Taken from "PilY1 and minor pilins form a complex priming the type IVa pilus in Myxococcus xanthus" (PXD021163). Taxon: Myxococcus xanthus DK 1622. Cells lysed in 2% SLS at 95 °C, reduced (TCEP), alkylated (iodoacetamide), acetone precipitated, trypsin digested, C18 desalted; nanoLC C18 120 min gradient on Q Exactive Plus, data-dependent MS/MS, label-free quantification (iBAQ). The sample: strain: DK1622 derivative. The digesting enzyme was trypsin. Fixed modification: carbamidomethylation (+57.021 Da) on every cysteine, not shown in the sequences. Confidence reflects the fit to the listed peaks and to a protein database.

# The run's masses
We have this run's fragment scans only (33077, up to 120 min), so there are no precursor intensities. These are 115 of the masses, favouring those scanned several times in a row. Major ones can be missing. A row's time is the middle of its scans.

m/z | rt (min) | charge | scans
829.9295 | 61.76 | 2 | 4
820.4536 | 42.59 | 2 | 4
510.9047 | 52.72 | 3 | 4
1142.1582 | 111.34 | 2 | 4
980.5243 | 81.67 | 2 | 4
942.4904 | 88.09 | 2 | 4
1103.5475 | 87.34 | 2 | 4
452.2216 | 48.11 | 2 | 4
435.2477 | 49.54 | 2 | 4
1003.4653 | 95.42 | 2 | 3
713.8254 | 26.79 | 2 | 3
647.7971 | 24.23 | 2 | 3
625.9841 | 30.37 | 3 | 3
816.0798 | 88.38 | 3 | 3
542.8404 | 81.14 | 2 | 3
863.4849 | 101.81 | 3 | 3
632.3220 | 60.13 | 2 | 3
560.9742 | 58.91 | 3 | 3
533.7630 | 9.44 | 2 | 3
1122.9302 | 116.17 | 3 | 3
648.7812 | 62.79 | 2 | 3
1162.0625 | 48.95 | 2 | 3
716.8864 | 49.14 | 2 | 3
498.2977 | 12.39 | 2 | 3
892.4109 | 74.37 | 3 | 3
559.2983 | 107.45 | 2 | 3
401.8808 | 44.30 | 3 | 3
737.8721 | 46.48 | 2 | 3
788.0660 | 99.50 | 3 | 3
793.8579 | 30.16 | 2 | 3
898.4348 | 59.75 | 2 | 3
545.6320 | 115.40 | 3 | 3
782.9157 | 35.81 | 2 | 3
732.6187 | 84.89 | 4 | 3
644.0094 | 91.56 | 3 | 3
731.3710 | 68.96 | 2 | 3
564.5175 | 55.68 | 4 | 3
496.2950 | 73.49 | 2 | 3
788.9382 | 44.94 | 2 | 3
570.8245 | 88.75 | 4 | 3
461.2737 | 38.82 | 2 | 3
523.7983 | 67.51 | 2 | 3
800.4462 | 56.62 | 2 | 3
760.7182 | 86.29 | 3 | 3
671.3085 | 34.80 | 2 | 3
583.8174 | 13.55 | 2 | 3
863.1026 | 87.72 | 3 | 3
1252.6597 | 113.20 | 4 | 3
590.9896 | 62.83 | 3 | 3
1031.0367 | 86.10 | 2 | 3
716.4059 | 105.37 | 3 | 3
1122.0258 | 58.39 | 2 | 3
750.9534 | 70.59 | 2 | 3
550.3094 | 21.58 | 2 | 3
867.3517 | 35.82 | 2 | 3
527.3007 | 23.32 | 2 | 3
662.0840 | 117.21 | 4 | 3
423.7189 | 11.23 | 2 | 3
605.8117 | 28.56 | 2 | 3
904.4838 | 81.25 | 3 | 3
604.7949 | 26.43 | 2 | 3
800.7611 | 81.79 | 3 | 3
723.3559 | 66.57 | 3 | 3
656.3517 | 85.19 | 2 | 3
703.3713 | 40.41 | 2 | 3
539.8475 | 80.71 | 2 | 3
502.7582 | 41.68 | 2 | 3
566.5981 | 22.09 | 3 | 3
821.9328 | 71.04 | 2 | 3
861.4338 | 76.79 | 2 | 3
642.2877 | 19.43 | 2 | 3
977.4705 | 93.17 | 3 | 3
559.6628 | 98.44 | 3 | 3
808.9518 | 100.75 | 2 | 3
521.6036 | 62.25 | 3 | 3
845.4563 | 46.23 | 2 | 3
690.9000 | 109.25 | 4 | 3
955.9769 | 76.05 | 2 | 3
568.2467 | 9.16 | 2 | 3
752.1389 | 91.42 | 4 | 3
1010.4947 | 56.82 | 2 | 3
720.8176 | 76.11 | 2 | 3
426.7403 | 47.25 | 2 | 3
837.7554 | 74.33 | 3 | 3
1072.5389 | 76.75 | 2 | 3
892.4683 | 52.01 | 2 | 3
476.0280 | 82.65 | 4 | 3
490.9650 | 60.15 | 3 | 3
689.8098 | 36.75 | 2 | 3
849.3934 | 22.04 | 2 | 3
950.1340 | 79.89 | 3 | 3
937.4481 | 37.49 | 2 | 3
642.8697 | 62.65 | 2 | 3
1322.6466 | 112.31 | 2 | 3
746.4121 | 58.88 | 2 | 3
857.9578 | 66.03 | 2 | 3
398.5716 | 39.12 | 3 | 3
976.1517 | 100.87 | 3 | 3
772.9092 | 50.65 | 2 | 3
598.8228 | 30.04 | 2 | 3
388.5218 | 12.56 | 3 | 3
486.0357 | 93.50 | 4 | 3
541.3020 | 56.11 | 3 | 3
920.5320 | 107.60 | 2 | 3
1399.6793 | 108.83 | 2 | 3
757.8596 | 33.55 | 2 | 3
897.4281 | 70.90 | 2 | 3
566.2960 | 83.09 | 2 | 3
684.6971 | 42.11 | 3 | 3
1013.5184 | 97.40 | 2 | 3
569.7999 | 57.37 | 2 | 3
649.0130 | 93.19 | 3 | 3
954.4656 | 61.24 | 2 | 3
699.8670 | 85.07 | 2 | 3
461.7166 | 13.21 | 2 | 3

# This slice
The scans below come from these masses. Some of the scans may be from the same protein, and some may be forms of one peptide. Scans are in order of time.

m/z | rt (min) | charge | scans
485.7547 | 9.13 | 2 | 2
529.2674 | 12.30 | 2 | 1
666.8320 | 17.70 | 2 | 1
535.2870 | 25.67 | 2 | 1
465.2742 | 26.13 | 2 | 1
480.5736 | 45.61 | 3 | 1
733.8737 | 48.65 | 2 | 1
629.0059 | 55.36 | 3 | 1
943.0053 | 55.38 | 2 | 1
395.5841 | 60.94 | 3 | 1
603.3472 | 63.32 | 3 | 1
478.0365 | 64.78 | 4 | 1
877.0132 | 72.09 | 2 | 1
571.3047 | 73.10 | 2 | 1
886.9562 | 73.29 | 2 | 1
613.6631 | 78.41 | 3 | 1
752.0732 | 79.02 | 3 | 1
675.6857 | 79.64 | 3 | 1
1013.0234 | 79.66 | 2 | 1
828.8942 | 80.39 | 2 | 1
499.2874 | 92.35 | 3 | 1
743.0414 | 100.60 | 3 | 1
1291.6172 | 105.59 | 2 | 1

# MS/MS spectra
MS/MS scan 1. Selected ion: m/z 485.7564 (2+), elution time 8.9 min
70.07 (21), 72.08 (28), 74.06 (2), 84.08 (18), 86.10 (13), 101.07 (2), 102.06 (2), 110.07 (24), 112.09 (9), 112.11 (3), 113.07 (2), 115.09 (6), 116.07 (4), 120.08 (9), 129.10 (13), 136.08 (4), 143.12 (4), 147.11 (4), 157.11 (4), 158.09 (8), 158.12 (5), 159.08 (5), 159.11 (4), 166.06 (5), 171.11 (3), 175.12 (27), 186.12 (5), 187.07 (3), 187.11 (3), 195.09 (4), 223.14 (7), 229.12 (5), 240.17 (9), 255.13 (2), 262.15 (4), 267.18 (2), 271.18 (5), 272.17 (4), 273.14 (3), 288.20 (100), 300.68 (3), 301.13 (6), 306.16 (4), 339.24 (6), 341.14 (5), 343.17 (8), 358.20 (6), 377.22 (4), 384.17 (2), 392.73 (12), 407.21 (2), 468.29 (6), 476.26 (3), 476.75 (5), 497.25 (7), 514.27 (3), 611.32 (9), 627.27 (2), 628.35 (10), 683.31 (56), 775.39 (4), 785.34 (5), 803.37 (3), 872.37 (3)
Top hit: ADRPQDLR
Est. probability: 98%
Peak annotations: y2 288.20 | b6 683.31 | y1 175.12 | immonium P 70.07 | immonium L/I 86.10 | y6(2+) 392.73 | y5 628.35 | immonium R-NH3 112.09 | y1-NH3 158.09 | b3 343.17 | internal-DRPQ 497.25 | a2 159.08 | y2-NH3 271.18 | precursor-H2O(2+) 476.75 | internal-PQD 341.14 | internal-DL 229.12 | y1-H2O 157.11 | y5-NH3(2+) 306.16 | b2 187.07 | immonium Q 101.07

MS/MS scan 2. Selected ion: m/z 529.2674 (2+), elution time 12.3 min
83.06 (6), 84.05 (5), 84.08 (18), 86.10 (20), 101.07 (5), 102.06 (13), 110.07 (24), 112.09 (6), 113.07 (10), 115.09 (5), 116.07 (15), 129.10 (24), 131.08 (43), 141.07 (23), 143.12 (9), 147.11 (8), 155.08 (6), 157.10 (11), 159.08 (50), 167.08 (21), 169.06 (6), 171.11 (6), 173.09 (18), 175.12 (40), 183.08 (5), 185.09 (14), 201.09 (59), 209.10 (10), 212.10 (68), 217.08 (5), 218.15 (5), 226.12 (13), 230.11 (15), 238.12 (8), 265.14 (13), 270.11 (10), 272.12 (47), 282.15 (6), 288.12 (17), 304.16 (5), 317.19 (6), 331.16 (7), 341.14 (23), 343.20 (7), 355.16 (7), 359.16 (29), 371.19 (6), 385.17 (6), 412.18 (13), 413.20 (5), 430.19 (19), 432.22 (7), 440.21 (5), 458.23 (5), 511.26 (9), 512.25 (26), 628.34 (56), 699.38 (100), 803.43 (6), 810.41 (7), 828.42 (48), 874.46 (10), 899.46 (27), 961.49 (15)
Top hit: ASAEAVPQER
Est. probability: 99%
Peak annotations: y6 699.38 | b3-H2O 212.10 | internal-AE 201.09 | y5 628.34 | b2 159.08 | y7 828.42 | internal-AEA 272.12 | a2 131.08 | y1 175.12 | b4 359.16 | y8 899.46 | y4-NH3 512.25 | b4-H2O 341.14 | b2-H2O 141.07 | b5 430.19 | internal-AE-CO 173.09 | internal-SAE 288.12 | b3 230.11 | immonium E 102.06 | b5-H2O 412.18 | internal-PQ 226.12 | internal-SAE-H2O 270.11 | internal-AV-CO 143.12 | y4-H2O 511.26 | y7-H2O 810.41 | a4 331.16 | y3 432.22 | internal-PQE 355.16 | internal-AV 171.11 | immonium R-NH3 112.09 | internal-AEAV 371.19 | y2 304.16 | internal-AE-H2O 183.08 | immonium E-H2O 84.05 | immonium Q 101.07

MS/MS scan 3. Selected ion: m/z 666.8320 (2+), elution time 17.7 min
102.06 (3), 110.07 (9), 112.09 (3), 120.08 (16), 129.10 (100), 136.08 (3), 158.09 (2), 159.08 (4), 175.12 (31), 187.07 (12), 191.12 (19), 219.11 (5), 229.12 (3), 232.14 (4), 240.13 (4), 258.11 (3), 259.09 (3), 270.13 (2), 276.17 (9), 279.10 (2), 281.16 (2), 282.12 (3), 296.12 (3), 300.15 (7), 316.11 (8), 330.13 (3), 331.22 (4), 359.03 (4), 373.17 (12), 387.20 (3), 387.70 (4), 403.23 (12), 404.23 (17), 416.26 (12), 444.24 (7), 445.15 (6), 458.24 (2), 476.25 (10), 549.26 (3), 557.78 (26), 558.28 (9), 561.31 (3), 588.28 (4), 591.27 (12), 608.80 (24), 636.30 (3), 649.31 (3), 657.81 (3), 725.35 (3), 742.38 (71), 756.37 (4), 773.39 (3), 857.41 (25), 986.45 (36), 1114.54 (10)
Top hit: AFKEDPNDAAVR
Est. probability: 99%
Peak annotations: y7 742.38 | y9 986.45 | y1 175.12 | y10(2+) 557.78 | y8 857.41 | a2 191.12 | immonium F 120.08 | b5 591.27 | internal-DA 187.07 | y4 416.26 | internal-KED 373.17 | b4 476.25 | y10 1114.54 | internal-FK 276.17 | b2 219.11 | internal-DA-CO 159.08 | internal-DAA 258.11 | immonium R-NH3 112.09 | y10-NH3(2+) 549.26 | immonium E 102.06 | b4-H2O 458.24 | y1-NH3 158.09

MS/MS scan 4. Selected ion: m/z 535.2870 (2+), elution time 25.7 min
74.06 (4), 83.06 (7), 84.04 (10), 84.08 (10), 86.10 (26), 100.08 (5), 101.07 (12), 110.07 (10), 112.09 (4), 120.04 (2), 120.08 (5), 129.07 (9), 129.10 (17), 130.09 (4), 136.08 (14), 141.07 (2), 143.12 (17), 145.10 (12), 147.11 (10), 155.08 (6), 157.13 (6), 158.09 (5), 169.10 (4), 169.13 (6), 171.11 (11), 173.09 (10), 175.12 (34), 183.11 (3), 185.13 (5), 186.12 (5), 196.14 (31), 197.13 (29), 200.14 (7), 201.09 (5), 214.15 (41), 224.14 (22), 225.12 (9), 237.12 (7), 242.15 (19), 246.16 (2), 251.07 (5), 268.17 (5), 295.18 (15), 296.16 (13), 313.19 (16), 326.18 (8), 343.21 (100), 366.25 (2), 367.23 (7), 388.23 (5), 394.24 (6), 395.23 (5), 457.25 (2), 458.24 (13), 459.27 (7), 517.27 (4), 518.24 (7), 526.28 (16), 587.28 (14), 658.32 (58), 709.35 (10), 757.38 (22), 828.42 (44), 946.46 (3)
Top hit: QLAVAEDPAR
Est. probability: 99%
Peak annotations: y3 343.21 | y6 658.32 | y8 828.42 | a2 214.15 | y1 175.12 | immonium L/I 86.10 | y7 757.38 | b2-H2O 224.14 | b2 242.15 | internal-AV-CO 143.12 | precursor-H2O(2+) 526.28 | b3 313.19 | b3-H2O 295.18 | y5 587.28 | b3-NH3 296.16 | y4 458.24 | a1 101.07 | internal-AV 171.11 | b7-H2O 709.35 | immonium E-H2O 84.04 | internal-AE-CO 173.09 | b2-NH3 225.12 | y3-NH3 326.18 | b4-H2O 394.24 | internal-LA-CO 157.13 | internal-LA 185.13 | b4-NH3 395.23 | internal-AE 201.09 | y1-NH3 158.09 | immonium R-NH3 112.09 | internal-PA 169.10 | y2 246.16

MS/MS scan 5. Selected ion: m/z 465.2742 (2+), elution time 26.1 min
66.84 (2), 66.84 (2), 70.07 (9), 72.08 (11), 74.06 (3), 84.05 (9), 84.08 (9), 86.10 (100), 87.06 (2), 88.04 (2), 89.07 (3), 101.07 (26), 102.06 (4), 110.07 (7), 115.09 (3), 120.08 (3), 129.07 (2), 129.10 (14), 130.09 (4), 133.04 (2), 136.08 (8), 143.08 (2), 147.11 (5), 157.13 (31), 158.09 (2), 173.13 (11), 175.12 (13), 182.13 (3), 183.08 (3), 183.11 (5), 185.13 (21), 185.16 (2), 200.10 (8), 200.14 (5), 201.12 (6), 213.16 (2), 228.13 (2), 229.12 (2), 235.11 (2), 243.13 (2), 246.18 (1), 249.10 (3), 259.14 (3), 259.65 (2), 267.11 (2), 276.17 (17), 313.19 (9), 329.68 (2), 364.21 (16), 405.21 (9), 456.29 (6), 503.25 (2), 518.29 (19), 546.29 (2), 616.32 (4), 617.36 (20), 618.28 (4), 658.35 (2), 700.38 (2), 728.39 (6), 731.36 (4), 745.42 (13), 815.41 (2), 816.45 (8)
Top hit: LAQVIETR
Est. probability: 99%
Peak annotations: immonium L/I 86.10 | a2 157.13 | immonium Q 101.07 | b2 185.13 | y5 617.36 | y4 518.29 | y2 276.17 | y6-H2O(2+) 364.21 | y6 745.42 | y1 175.12 | immonium V 72.08 | y3 405.21 | b3 313.19 | immonium E-H2O 84.05 | y7 816.45 | internal-AQ 200.10 | y6-NH3 728.39 | internal-QV-CO 200.14 | immonium E 102.06 | immonium T 74.06 | y2-NH3 259.14 | y4(2+) 259.65 | internal-QV 228.13 | y1-NH3 158.09 | internal-VI-CO 185.16 | internal-IE 243.13 | internal-VI 213.16

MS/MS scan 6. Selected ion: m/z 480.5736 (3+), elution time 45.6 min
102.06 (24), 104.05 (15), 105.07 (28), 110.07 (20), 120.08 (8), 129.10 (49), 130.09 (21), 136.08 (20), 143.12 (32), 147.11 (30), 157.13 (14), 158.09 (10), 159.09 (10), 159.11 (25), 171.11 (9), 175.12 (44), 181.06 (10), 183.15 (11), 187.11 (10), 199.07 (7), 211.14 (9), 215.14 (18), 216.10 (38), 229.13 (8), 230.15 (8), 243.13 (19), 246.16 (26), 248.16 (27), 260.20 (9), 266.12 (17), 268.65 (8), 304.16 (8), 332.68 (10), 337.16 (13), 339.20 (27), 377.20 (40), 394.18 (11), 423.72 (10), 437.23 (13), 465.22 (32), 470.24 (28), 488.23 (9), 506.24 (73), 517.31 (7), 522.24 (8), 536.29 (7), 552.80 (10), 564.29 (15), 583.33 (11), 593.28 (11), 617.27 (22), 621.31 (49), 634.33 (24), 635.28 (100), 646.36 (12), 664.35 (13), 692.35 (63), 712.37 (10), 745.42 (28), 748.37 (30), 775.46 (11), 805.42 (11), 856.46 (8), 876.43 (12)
Top hit: AGHAGAVGALEEMAR
Est. probability: 99%
Peak annotations: y5 635.28 | y4 506.24 | b9 692.35 | b8 621.31 | y1 175.12 | y3 377.20 | b6 465.22 | internal-AV-CO 143.12 | y6 748.37 | y2 246.16 | immonium E 102.06 | y5-H2O 617.27 | immonium H 110.07 | internal-LE 243.13 | internal-LE-CO 215.14 | b3 266.12 | b7 564.29 | immonium M 104.05 | a9 664.35 | b4 337.16 | a6 437.23 | y8 876.43 | b5 394.18 | y1-NH3 158.09 | internal-AV 171.11 | y4-H2O 488.23 | y2-NH3 229.13 | a7 536.29

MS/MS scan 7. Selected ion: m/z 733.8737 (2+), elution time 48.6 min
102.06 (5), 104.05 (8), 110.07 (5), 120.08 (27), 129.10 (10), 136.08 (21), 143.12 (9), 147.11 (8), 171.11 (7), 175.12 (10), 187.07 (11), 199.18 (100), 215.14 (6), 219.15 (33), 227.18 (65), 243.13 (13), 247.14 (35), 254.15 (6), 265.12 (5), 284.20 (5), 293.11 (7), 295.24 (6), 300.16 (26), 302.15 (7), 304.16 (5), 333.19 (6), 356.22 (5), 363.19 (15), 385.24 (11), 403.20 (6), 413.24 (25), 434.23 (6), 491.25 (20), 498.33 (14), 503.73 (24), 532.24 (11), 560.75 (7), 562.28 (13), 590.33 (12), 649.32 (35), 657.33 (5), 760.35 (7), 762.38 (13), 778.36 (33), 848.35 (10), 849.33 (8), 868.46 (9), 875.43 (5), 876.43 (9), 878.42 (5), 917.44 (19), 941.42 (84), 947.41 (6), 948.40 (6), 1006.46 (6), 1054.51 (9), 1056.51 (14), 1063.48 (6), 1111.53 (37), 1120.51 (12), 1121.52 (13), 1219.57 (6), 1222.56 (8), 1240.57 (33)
Top hit: LLEGIYESAGASEK
Est. probability: 99%
Peak annotations: a2 199.18 | y9 941.42 | b2 227.18 | y11 1111.53 | y7 649.32 | y12 1240.57 | y8 778.36 | internal-LEG 300.16 | b4 413.24 | immonium Y 136.08 | y5 491.25 | y3 363.19 | internal-LE 243.13 | y6 562.28 | internal-EG 187.07 | a4 385.24 | y1-H2O 129.10 | internal-GI-CO 143.12 | y10 1054.51 | y12-H2O 1222.56 | y1 147.11 | internal-YE 293.11 | internal-GI 171.11 | y8-H2O 760.35 | internal-LE-CO 215.14 | y4 434.23 | b3 356.22 | internal-YE-CO 265.12 | immonium E 102.06

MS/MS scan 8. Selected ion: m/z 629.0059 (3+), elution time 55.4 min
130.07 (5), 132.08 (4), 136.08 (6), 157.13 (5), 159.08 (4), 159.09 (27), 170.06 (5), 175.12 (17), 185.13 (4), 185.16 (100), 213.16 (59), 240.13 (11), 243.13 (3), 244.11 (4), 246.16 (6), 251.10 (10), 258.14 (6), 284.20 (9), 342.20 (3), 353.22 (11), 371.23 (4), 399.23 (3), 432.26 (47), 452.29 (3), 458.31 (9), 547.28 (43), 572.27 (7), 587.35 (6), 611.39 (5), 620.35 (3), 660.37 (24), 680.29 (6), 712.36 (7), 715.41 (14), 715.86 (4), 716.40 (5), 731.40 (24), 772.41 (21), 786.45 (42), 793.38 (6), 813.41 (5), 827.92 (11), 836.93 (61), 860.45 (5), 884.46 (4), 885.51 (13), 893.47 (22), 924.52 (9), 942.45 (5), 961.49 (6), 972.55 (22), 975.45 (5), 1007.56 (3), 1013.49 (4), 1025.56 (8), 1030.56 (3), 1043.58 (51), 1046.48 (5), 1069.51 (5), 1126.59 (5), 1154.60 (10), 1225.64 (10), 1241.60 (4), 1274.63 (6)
Top hit: VLELRPTDTEALDGTVR
Est. probability: 99%
Peak annotations: a2 185.16 | y15(2+) 836.93 | b2 213.16 | y4 432.26 | y5 547.28 | y6 660.37 | y7 731.40 | y16(2+) 893.47 | y14(2+) 772.41 | y1 175.12 | y15-H2O(2+) 827.92 | internal-GTV-H2O 240.13 | b11 1225.64 | b10 1154.60 | b8 924.52 | b9 1025.56 | y9 961.49 | y12 1274.63 | internal-GTV 258.14 | b5 611.39 | internal-AL-CO 157.13 | y8 860.45 | internal-AL 185.13 | internal-GT 159.08 | y13(2+) 715.86 | b3 342.20 | b9-H2O 1007.56 | internal-LE 243.13
Probably co-isolated: LVASVAQEGLLR/2 at m/z 628.37, with b3 284.20 | b4 371.23 | y4 458.31 | y5 587.35 | y6 715.41 | y7 786.45 | y8 885.51 | y9 972.55 | y10 1043.58

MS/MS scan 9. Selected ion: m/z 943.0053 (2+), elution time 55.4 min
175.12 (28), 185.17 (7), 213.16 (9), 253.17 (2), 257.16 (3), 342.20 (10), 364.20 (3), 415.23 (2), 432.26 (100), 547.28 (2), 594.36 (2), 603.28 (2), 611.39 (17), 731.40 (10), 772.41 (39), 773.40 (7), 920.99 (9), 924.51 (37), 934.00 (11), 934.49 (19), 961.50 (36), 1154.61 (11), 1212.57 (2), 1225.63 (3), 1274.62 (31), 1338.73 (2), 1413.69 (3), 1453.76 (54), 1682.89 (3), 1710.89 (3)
Same neutral mass as scan 8, at another charge and at about the same time. Recurring here: scan 8's b11, y1, y4, y5, y7, y9, y12 and y14(2+).
Top hit: VLELRPTDTEALDGTVR
Est. probability: 99%
Peak annotations: y4 432.26 | b13 1453.76 | y14(2+) 772.41 | b8 924.51 | y9 961.50 | y12 1274.62 | y1 175.12 | precursor-NH3(2+) 934.49 | b5 611.39 | precursor-H2O(2+) 934.00 | b10 1154.61 | b3 342.20 | y7 731.40 | b2 213.16 | a2 185.17 | y13-NH3 1413.69 | b16 1710.89 | b11 1225.63 | a16 1682.89 | y2-NH3 257.16 | b12 1338.73 | b5-NH3 594.36 | y5 547.28 | y4-NH3 415.23

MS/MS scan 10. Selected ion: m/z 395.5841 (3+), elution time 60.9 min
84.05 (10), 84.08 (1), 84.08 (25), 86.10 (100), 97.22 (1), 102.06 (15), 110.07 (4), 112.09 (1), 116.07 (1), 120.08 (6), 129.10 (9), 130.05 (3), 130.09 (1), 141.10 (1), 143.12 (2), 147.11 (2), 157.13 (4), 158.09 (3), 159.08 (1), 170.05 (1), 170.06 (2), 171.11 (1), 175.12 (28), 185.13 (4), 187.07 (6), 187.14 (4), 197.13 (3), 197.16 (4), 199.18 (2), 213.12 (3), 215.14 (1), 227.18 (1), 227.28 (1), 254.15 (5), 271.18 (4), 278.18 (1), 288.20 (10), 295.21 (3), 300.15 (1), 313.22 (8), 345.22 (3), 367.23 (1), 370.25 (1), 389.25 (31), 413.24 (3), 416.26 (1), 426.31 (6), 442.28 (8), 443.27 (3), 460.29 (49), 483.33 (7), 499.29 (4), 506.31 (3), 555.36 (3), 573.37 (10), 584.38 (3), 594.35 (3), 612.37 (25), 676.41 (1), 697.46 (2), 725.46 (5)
Top hit: KALLGELATLR
Est. probability: 99%
Peak annotations: immonium L/I 86.10 | y4 460.29 | y3 389.25 | y1 175.12 | immonium K-NH3 84.08 | b6 612.37 | immonium E 102.06 | y2 288.20 | y5 573.37 | immonium E-H2O 84.05 | b3 313.22 | y4-H2O 442.28 | b5 483.33 | b4 426.31 | internal-GE 187.07 | b7 725.46 | internal-AL-CO 157.13 | internal-TL-CO 187.14 | y2-NH3 271.18 | internal-AL 185.13 | y1-NH3 158.09 | internal-TL-H2O 197.13 | b3-H2O 295.21 | a6 584.38 | internal-LLGE 413.24 | y5-H2O 555.36 | internal-LL-CO 199.18 | a7 697.46 | internal-LG-CO 143.12 | y5-H2O(2+) 278.18 | internal-LL 227.18 | immonium R-NH3 112.09 | internal-LG 171.11 | internal-GE-CO 159.08 | internal-TL 215.14 | internal-LGE 300.15

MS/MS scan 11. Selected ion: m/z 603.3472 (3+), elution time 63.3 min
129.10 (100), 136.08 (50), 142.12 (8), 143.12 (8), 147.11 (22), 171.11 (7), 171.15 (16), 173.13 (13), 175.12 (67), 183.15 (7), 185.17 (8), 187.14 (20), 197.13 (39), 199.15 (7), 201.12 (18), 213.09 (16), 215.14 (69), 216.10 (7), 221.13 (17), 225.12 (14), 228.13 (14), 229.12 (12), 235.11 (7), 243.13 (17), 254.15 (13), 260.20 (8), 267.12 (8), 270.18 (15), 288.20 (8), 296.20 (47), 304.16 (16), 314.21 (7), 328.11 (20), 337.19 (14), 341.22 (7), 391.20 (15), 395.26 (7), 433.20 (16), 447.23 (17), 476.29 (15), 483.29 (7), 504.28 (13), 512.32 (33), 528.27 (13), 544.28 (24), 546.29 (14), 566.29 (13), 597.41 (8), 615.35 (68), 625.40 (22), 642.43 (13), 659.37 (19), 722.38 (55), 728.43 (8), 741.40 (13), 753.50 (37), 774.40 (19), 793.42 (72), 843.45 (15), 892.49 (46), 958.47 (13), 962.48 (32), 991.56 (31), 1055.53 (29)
Top hit: RLLELKPDDLPTLER
Est. probability: 99%
Peak annotations: y5 615.35 | y1 175.12 | b6 753.50 | b4 512.32 | y9 1055.53 | b5 625.40 | internal-PDD 328.11 | y2 304.16 | y7 843.45 | y8 958.47 | y9(2+) 528.27 | a5 597.41 | y6 728.43 | b8(2+) 483.29
Probably co-isolated: LTVVAGVEVYR/2 at m/z 603.35, with b2 215.14 | b3 314.21 | y4 566.29 | y6 722.38 | y7 793.42 | y8 892.49 | y9 991.56

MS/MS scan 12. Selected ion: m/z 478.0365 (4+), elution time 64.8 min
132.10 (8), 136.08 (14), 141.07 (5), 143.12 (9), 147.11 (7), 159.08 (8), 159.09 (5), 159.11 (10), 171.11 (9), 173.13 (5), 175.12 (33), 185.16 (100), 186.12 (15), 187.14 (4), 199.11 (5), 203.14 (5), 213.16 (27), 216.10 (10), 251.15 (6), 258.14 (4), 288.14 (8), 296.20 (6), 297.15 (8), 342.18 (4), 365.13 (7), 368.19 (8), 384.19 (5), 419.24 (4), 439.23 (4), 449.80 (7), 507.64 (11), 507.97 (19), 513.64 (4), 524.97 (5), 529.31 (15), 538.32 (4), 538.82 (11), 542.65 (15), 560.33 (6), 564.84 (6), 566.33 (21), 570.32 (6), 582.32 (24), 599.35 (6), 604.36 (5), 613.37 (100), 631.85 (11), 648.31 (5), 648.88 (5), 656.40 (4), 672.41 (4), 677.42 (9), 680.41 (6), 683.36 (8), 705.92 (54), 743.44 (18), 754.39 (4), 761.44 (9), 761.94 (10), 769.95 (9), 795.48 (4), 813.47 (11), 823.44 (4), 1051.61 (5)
Top hit: LVASQGKPTELLEVLRR
Est. probability: 99%
Peak annotations: a2 185.16 | y10(2+) 613.37 | y12(2+) 705.92 | y1 175.12 | b2 213.16 | y15(3+) 566.33 | y14(3+) 542.65 | internal-GK 186.12 | y14(2+) 813.47 | y13-NH3(2+) M+1 761.94 | internal-SQ 216.10 | y13-NH3(2+) 761.44 | y13(2+) 769.95 | y11(2+) 677.42 | internal-VA-CO 143.12 | internal-VA 171.11 | internal-AS 159.08 | internal-PTELLE 683.36 | y7(2+) 449.80 | y16(3+) 599.35 | y9(2+) 564.84 | y10-H2O(2+) 604.36 | internal-AS-H2O 141.07 | internal-PT 199.11 | y13(3+) 513.64 | y5 672.41 | internal-VAS 258.14

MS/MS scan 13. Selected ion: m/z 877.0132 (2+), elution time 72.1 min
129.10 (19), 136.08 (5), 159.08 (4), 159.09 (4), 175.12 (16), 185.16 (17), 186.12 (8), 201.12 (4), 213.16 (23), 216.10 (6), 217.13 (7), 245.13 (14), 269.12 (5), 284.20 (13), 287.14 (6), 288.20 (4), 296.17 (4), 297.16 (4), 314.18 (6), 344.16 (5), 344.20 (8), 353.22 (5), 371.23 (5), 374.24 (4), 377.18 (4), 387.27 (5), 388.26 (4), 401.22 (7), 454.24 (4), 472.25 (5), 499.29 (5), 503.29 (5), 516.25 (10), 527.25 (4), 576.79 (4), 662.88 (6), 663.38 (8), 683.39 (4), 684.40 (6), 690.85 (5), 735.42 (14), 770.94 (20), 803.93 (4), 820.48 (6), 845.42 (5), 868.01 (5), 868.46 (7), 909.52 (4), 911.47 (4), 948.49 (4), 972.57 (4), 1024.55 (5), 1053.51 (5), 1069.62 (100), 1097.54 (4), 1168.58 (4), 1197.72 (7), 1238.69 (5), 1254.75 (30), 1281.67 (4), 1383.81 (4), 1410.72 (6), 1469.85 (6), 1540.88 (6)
Relative to scan 12, this peptide measures about 156.11 Da lighter. The peaks in common include that scan's b2 and y1. Shifted by that mass, divided by the ion's charge: scan 12's y14(2+) to 735.42 (y13(2+) here).
Top hit: LVASQGKPTELLEVLR
Est. probability: 99%
Peak annotations: y9 1069.62 | y11 1254.75 | b2 213.16 | y14(2+) 770.94 | a2 185.16 | y1 175.12 | y13(2+) 735.42 | b3 284.20 | internal-GK 186.12 | y10 1197.72 | internal-SQGK 401.22 | internal-SQ 216.10 | y14 1540.88 | y13 1469.85 | b7 684.40 | y15(2+) 820.48 | internal-ASQ 287.14 | internal-QGK 314.18 | precursor-H2O(2+) 868.01 | internal-ASQG 344.16 | b4-H2O 353.22 | b5 499.29 | y3 387.27 | internal-ASQ-H2O 269.12 | b4 371.23 | y12-NH3(2+) 683.39 | internal-AS 159.08 | y8 972.57 | y2 288.20

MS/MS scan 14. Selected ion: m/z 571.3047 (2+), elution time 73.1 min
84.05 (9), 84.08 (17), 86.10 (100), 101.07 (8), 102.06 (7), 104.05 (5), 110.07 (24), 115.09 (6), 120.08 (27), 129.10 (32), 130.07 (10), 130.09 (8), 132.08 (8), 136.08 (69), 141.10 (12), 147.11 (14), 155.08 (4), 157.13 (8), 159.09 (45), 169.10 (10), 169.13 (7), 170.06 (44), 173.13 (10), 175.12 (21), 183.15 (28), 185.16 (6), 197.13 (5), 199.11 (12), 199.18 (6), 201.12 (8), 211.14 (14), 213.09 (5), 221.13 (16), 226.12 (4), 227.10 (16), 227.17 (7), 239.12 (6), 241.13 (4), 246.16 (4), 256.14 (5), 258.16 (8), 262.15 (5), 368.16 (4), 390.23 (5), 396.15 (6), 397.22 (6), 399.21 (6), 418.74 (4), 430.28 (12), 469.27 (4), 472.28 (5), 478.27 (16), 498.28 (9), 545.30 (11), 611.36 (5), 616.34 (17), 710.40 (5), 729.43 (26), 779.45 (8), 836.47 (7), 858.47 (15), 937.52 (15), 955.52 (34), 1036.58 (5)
Top hit: WPELADALAR
Est. probability: 99%
Peak annotations: immonium L/I 86.10 | immonium W 159.09 | y9 955.52 | y7 729.43 | y1 175.12 | y6 616.34 | y9(2+) 478.27 | y9-H2O 937.52 | y8 858.47 | y4 430.28 | y5 545.30 | immonium E-H2O 84.05 | immonium E 102.06 | a2 256.14 | y2 246.16

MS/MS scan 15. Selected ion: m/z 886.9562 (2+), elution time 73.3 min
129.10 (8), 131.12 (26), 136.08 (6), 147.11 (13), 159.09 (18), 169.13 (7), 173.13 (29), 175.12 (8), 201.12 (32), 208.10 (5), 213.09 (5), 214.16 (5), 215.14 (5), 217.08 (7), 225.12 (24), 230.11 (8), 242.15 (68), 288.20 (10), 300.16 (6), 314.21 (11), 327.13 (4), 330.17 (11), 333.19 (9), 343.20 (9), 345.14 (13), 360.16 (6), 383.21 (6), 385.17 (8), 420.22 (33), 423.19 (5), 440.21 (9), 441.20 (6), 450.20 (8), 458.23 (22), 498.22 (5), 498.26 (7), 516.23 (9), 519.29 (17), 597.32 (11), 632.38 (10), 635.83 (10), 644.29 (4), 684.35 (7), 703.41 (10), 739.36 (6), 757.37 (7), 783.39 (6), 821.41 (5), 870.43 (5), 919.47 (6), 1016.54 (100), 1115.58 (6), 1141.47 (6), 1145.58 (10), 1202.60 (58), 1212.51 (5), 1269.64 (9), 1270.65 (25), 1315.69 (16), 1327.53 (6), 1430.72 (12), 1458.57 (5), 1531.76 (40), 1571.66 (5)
Top hit: IQTDLGEPSEALVSWK
Est. probability: 99%
Peak annotations: y9 1016.54 | b2 242.15 | y11 1202.60 | y14 1531.76 | y3 420.22 | b2-NH3 225.12 | b4 458.23 | immonium W 159.09 | y4 519.29 | y12 1315.69 | y1 147.11 | internal-QTD 345.14 | y13 1430.72 | internal-TDL 330.17 | internal-PSEALV 597.32 | y5 632.38 | y10 1145.58 | y6 703.41 | b3 343.20 | y2 333.19 | b4-H2O 440.21 | internal-QT 230.11 | y1-H2O 129.10 | internal-PSEA 385.17 | internal-TD 217.08 | internal-PSEAL 498.26 | b7 757.37 | b4-NH3 441.20 | internal-LGE 300.16 | b7-H2O 739.36 | y15-H2O(2+) 821.41 | a2 214.16 | internal-QTD-H2O 327.13

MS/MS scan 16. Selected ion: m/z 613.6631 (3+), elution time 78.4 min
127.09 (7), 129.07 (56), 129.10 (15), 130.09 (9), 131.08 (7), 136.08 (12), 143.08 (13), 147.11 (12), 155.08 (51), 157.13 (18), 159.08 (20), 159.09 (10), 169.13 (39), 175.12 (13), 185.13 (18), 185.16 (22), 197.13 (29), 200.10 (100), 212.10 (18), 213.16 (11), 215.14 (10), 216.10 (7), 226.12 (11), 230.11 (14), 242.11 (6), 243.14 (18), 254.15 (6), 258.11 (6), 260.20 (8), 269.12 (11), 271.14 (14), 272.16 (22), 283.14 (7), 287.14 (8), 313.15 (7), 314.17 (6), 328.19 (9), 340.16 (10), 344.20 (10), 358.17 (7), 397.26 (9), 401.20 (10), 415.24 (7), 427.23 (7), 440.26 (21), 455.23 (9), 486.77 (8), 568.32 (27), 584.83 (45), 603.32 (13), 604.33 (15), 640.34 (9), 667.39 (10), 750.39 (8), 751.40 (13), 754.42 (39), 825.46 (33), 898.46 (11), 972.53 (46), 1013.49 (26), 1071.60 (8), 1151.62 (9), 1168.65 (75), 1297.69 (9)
Top hit: GAAASALEPVFASVGNHLK
Est. probability: 99%
Peak annotations: b3 200.10 | y11 1168.65 | b2 129.07 | y9 972.53 | y11(2+) 584.83 | internal-PV-CO 169.13 | y7 754.42 | y8 825.46 | internal-PV 197.13 | y5 568.32 | internal-SAL 272.16 | internal-AS 159.08 | internal-AL-CO 157.13 | internal-AL 185.13 | internal-LE 243.14 | internal-AAS-H2O 212.10 | y1-H2O 129.10 | b4 271.14 | internal-AAS 230.11 | internal-AA 143.08 | y1 147.11 | internal-PVF 344.20 | y6 667.39 | internal-LE-CO 215.14 | internal-SALE 401.20 | y11-NH3 1151.62 | y12-H2O(2+) 640.34 | y12 1297.69 | y3 397.26 | y1-NH3 130.09 | y9(2+) 486.77 | y10 1071.60 | y2 260.20 | internal-AS-CO 131.08 | internal-PVFA 415.24 | b5 358.17 | internal-ALE 314.17 | internal-SAL-H2O 254.15
Probably co-isolated: VLDFFYPPAR/2 at m/z 612.82, with y1 175.12 | b2 213.16 | b3 328.19 | y4 440.26 | y5 603.32 | y6 750.39

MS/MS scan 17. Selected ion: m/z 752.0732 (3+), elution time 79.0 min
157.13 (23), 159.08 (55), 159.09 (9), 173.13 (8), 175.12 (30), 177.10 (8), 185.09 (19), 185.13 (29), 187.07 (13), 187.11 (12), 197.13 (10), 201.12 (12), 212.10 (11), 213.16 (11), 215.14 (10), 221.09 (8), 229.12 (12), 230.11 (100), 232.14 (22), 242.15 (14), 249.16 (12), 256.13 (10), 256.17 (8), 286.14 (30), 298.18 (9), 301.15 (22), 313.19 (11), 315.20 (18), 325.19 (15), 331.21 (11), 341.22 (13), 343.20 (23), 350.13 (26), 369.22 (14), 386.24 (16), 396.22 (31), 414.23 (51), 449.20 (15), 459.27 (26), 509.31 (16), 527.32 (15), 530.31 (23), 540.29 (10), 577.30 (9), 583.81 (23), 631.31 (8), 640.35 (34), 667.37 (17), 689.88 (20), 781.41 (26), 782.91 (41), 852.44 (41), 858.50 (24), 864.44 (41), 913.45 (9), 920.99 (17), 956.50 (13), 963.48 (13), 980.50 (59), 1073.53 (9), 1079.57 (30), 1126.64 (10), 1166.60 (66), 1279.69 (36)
Top hit: TGALALYGEVLSVQANHAGAVGR
Est. probability: 99%
Peak annotations: b3 230.11 | y12 1166.60 | y10 980.50 | b2 159.08 | b5 414.23 | y17(2+) 864.44 | y16(2+) 782.91 | y9 852.44 | y13 1279.69 | y13(2+) 640.35 | b5-H2O 396.22 | y1 175.12 | y11 1079.57 | internal-GEV 286.14 | internal-AL 185.13 | internal-YGE 350.13 | y8 781.41 | y5 459.27 | b4 343.20 | y12(2+) 583.81 | y6 530.31 | internal-AL-CO 157.13 | y2 232.14 | y14(2+) 689.88 | a4 315.20 | y7 667.37 | y18(2+) 920.99 | a5 386.24 | b6-H2O 509.31 | b6 527.32 | b4-H2O 325.19 | internal-YGEV 449.20 | internal-GAL 242.15 | y19(2+) 956.50 | internal-GE 187.07 | y10-NH3 963.48 | internal-LS 201.12 | internal-SV 187.11 | internal-EV 229.12 | y3 331.21 | internal-VL 213.16 | b3-H2O 212.10 | internal-GALA 313.19 | y11(2+) 540.29 | internal-ALA 256.17 | internal-YG 221.09 | internal-LS-CO 173.13

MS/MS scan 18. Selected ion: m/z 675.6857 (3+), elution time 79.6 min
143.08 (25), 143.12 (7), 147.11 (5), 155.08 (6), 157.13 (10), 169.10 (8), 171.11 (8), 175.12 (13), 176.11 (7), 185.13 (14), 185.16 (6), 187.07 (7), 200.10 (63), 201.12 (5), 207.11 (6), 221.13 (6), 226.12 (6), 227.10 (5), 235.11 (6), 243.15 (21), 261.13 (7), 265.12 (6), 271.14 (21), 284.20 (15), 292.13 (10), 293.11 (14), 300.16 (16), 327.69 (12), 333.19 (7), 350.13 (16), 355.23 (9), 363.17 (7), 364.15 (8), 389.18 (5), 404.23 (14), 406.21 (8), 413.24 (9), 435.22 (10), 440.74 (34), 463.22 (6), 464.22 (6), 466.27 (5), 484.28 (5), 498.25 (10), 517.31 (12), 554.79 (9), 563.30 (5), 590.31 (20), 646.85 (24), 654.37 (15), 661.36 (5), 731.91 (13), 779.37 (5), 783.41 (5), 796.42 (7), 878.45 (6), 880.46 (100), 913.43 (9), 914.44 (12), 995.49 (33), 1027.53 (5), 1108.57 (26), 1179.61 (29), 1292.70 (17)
Top hit: AAGAYEGILALDPEHLASAR
Est. probability: 99%
Peak annotations: y8 880.46 | b3 200.10 | y8(2+) 440.74 | y9 995.49 | y11 1179.61 | y10 1108.57 | b2 143.08 | y12(2+) 646.85 | a4 243.15 | b4 271.14 | y11(2+) 590.31 | y12 1292.70 | internal-YEG 350.13 | internal-EGI 300.16 | internal-GIL 284.20 | y6 654.37 | internal-LA 185.13 | internal-YE 293.11 | y4 404.23 | y1 175.12 | y14(2+) 731.91 | y6(2+) 327.69 | y5 517.31 | internal-LA-CO 157.13 | internal-GAY 292.13 | y9(2+) 498.25 | y10(2+) 554.79 | internal-GILA 355.23 | internal-EGIL 413.24 | internal-GI 171.11 | internal-AYE 364.15 | internal-GI-CO 143.12 | y15(2+) 796.42 | internal-EG 187.07 | y3 333.19 | internal-AGAY 363.17 | internal-YE-CO 265.12 | internal-AY 235.11 | internal-YEGI 463.22 | internal-AY-CO 207.11 | y7 783.41 | internal-PE 227.10

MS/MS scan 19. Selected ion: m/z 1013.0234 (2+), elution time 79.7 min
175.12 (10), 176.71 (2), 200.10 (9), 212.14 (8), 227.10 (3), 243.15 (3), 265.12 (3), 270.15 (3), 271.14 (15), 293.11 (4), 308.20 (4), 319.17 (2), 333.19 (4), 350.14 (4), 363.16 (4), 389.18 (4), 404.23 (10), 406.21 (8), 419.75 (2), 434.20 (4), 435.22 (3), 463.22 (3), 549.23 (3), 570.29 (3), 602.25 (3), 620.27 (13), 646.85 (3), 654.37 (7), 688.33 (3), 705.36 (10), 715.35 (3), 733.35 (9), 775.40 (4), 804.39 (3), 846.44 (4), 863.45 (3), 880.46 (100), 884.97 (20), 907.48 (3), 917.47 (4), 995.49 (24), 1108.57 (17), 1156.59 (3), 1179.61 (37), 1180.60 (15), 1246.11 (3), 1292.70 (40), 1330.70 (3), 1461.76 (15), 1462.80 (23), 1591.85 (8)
Same neutral mass as scan 18, in a different charge state and at about the same time. Shared peaks include scan 18's y4, y6, y8, y9, y10, y11, y12 and y12(2+).
Top hit: AAGAYEGILALDPEHLASAR
Est. probability: 99%
Peak annotations: y8 880.46 | y12 1292.70 | y11 1179.61 | y9 995.49 | y14 1462.80 | y10 1108.57 | b4 271.14 | b7 620.27 | a8 705.36 | y1 175.12 | y4 404.23 | b3 200.10 | b8 733.35 | a5 406.21 | y15 1591.85 | y6 654.37 | internal-YEG 350.14 | y3 333.19 | b10 917.47 | b5 434.20 | internal-AGAY 363.16 | internal-YE 293.11 | b9 846.44 | y12(2+) 646.85 | b8-H2O 715.35 | internal-PE 227.10 | a4 243.15 | internal-YEGI 463.22 | b7-H2O 602.25

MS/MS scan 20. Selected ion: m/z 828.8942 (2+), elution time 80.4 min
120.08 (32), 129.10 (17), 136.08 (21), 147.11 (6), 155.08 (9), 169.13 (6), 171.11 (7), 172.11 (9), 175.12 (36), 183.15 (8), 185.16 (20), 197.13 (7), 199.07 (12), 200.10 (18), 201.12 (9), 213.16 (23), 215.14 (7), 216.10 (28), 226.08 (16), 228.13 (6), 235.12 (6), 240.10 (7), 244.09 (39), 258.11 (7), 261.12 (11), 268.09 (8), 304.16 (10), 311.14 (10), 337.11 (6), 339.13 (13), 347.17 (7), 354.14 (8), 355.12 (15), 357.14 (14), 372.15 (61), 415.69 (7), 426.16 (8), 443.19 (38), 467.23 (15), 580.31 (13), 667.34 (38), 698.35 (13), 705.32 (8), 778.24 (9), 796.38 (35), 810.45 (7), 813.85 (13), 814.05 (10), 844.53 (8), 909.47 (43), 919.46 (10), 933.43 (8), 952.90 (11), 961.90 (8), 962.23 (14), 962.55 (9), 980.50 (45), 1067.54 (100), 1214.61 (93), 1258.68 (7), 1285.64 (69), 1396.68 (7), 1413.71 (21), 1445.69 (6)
Top hit: NEQAFSALESLYER
Est. probability: 99%
Peak annotations: y9 1067.54 | y10 1214.61 | y11 1285.64 | b3 372.15 | y8 980.50 | y7 909.47 | b2 244.09 | b4 443.19 | y5 667.34 | y1 175.12 | y6 796.38 | immonium F 120.08 | a2 216.10 | immonium Y 136.08 | y12 1413.71 | internal-QA 200.10 | b2-H2O 226.08 | y3 467.23 | b3-NH3 355.12 | y12-H2O(2+) 698.35 | y4 580.31 | y2 304.16 | internal-SL 201.12 | internal-QA-CO 172.11 | b3-H2O 354.14 | b4-NH3 426.16 | internal-EQ-H2O 240.10 | y12-NH3 1396.68 | internal-EQ 258.11 | internal-QAF 347.17

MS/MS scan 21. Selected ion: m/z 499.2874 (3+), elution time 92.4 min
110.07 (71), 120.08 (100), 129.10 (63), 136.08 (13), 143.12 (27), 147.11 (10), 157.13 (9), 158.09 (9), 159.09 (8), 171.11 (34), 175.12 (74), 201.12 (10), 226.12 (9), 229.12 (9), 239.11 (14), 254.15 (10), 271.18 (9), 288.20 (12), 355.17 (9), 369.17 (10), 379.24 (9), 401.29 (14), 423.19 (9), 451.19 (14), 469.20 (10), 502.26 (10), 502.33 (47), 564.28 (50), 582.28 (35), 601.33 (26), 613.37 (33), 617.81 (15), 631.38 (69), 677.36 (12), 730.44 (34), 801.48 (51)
Top hit: EPQNLLAVETLLR
Est. probability: 99%
Peak annotations: y1 175.12 | y5 631.38 | y7 801.48 | b5-H2O 564.28 | y4 502.33 | b5 582.28 | y6 730.44 | internal-AV 171.11 | y5-H2O 613.37 | internal-AV-CO 143.12 | b4-H2O 451.19 | y3 401.29 | y2 288.20 | b6-H2O 677.36 | internal-VE-CO 201.12 | b4 469.20 | internal-VE 229.12 | b3 355.17 | y2-NH3 271.18 | y1-NH3 158.09 | internal-PQ 226.12

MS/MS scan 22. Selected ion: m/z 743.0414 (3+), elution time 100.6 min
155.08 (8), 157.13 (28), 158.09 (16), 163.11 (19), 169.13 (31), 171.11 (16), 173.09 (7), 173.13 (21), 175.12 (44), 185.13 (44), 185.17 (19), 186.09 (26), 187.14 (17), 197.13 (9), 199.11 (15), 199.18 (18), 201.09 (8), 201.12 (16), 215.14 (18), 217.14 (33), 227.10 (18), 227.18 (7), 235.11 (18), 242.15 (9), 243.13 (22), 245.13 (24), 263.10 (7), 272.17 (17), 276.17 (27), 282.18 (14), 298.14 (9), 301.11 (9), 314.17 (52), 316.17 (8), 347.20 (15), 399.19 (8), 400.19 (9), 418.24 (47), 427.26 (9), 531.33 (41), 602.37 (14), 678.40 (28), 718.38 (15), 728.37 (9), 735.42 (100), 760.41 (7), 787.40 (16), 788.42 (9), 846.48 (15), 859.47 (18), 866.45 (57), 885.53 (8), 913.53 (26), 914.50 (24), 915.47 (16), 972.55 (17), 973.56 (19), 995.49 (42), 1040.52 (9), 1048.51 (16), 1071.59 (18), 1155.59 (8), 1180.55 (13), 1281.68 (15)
Top hit: IAEIYAGSLENAEMGFLAATR
Est. probability: 99%
Peak annotations: y7 735.42 | y8 866.45 | b3 314.17 | y4 418.24 | y1 175.12 | b2 185.13 | y9 995.49 | y5 531.33 | y6 678.40 | a2 157.13 | y2 276.17 | internal-NA 186.09 | internal-EI 243.13 | internal-SL-CO 173.13 | internal-YA 235.11 | internal-EI-CO 215.14 | y10-H2O 1048.51 | y1-NH3 158.09 | b8-H2O 787.40 | internal-SL 201.12 | y3 347.20 | b7 718.38 | b4 427.26 | internal-AE 201.09 | internal-AT-H2O 155.08 | internal-AT 173.09

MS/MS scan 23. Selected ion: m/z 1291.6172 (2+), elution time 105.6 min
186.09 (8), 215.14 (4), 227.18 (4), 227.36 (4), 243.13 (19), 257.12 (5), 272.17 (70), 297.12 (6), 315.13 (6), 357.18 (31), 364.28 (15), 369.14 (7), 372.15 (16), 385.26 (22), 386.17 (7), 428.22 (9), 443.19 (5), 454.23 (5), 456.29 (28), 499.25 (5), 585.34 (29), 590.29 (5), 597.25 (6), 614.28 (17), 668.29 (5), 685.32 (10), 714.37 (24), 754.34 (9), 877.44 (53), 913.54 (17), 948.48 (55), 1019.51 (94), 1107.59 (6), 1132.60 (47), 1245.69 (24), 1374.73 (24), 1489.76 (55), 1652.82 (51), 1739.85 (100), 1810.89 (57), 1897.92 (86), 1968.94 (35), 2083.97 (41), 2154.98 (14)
Top hit: LENAADASASYDELLAAYEEALPR
Est. probability: 99%
Peak annotations: y15 1739.85 | y9 1019.51 | y17 1897.92 | y2 272.17 | y16 1810.89 | y13 1489.76 | y8 948.48 | y7 877.44 | y14 1652.82 | y10 1132.60 | y19 2083.97 | y18 1968.94 | b3 357.18 | y5 585.34 | y4 456.29 | y11 1245.69 | y12 1374.73 | y6 714.37 | y3 385.26 | b2 243.13 | b6 614.28 | internal-NAAD 372.15 | b7 685.32 | b4 428.22 | b8-H2O 754.34 | internal-NA 186.09 | internal-ENAA 386.17 | b6-NH3 597.25 | internal-ENA 315.13 | internal-ENA-H2O 297.12 | b7-NH3 668.29 | internal-NAA 257.12 | b5 499.25 | a2 215.14 | internal-LL 227.18

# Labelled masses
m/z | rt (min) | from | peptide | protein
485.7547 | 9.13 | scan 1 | ADRPQDLR | agmK
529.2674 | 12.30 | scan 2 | ASAEAVPQER | agmK
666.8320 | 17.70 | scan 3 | AFKEDPNDAAVR | agmK
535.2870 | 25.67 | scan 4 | QLAVAEDPAR | agmK
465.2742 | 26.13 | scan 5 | LAQVIETR | agmK
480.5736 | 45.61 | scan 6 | AGHAGAVGALEEMAR | agmK
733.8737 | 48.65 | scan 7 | LLEGIYESAGASEK | agmK
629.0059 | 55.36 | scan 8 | VLELRPTDTEALDGTVR | agmK
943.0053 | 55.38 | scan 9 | VLELRPTDTEALDGTVR | agmK
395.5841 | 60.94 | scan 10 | KALLGELATLR | agmK
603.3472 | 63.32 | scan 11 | RLLELKPDDLPTLER | agmK
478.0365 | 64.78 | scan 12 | LVASQGKPTELLEVLRR | agmK
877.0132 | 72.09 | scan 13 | LVASQGKPTELLEVLR | agmK
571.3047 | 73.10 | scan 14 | WPELADALAR | agmK
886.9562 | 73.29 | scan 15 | IQTDLGEPSEALVSWK | agmK
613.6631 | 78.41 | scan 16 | GAAASALEPVFASVGNHLK | agmK
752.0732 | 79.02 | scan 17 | TGALALYGEVLSVQANHAGAVGR | agmK
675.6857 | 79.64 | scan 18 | AAGAYEGILALDPEHLASAR | agmK
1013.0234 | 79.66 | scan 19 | AAGAYEGILALDPEHLASAR | agmK
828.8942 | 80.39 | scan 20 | NEQAFSALESLYER | agmK
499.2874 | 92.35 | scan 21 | EPQNLLAVETLLR | agmK
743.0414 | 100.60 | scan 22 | IAEIYAGSLENAEMGFLAATR | agmK
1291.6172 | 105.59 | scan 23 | LENAADASASYDELLAAYEEALPR | agmK

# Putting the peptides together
- Scans 1, 2, 3, 4, 5, 6, 7, 8, 9, 10, 11, 12, 13, 14, 15, 16, 17, 18, 19, 20, 21, 22 and 23: 21 peptides of Adventurous gliding motility protein AgmK (agmK, Q1D2V1). These scans cover residues 1661-1675, 1682-1700, 1709-1718, 1725-1745, 1799-1814, 1816-1859, 1887-1901, 1912-1921, 1950-1972, 1980-1992, 2003-2010, 2021-2031, 2047-2058, 2061-2084, 2185-2218 and 2270-2291 of its 3822 residues.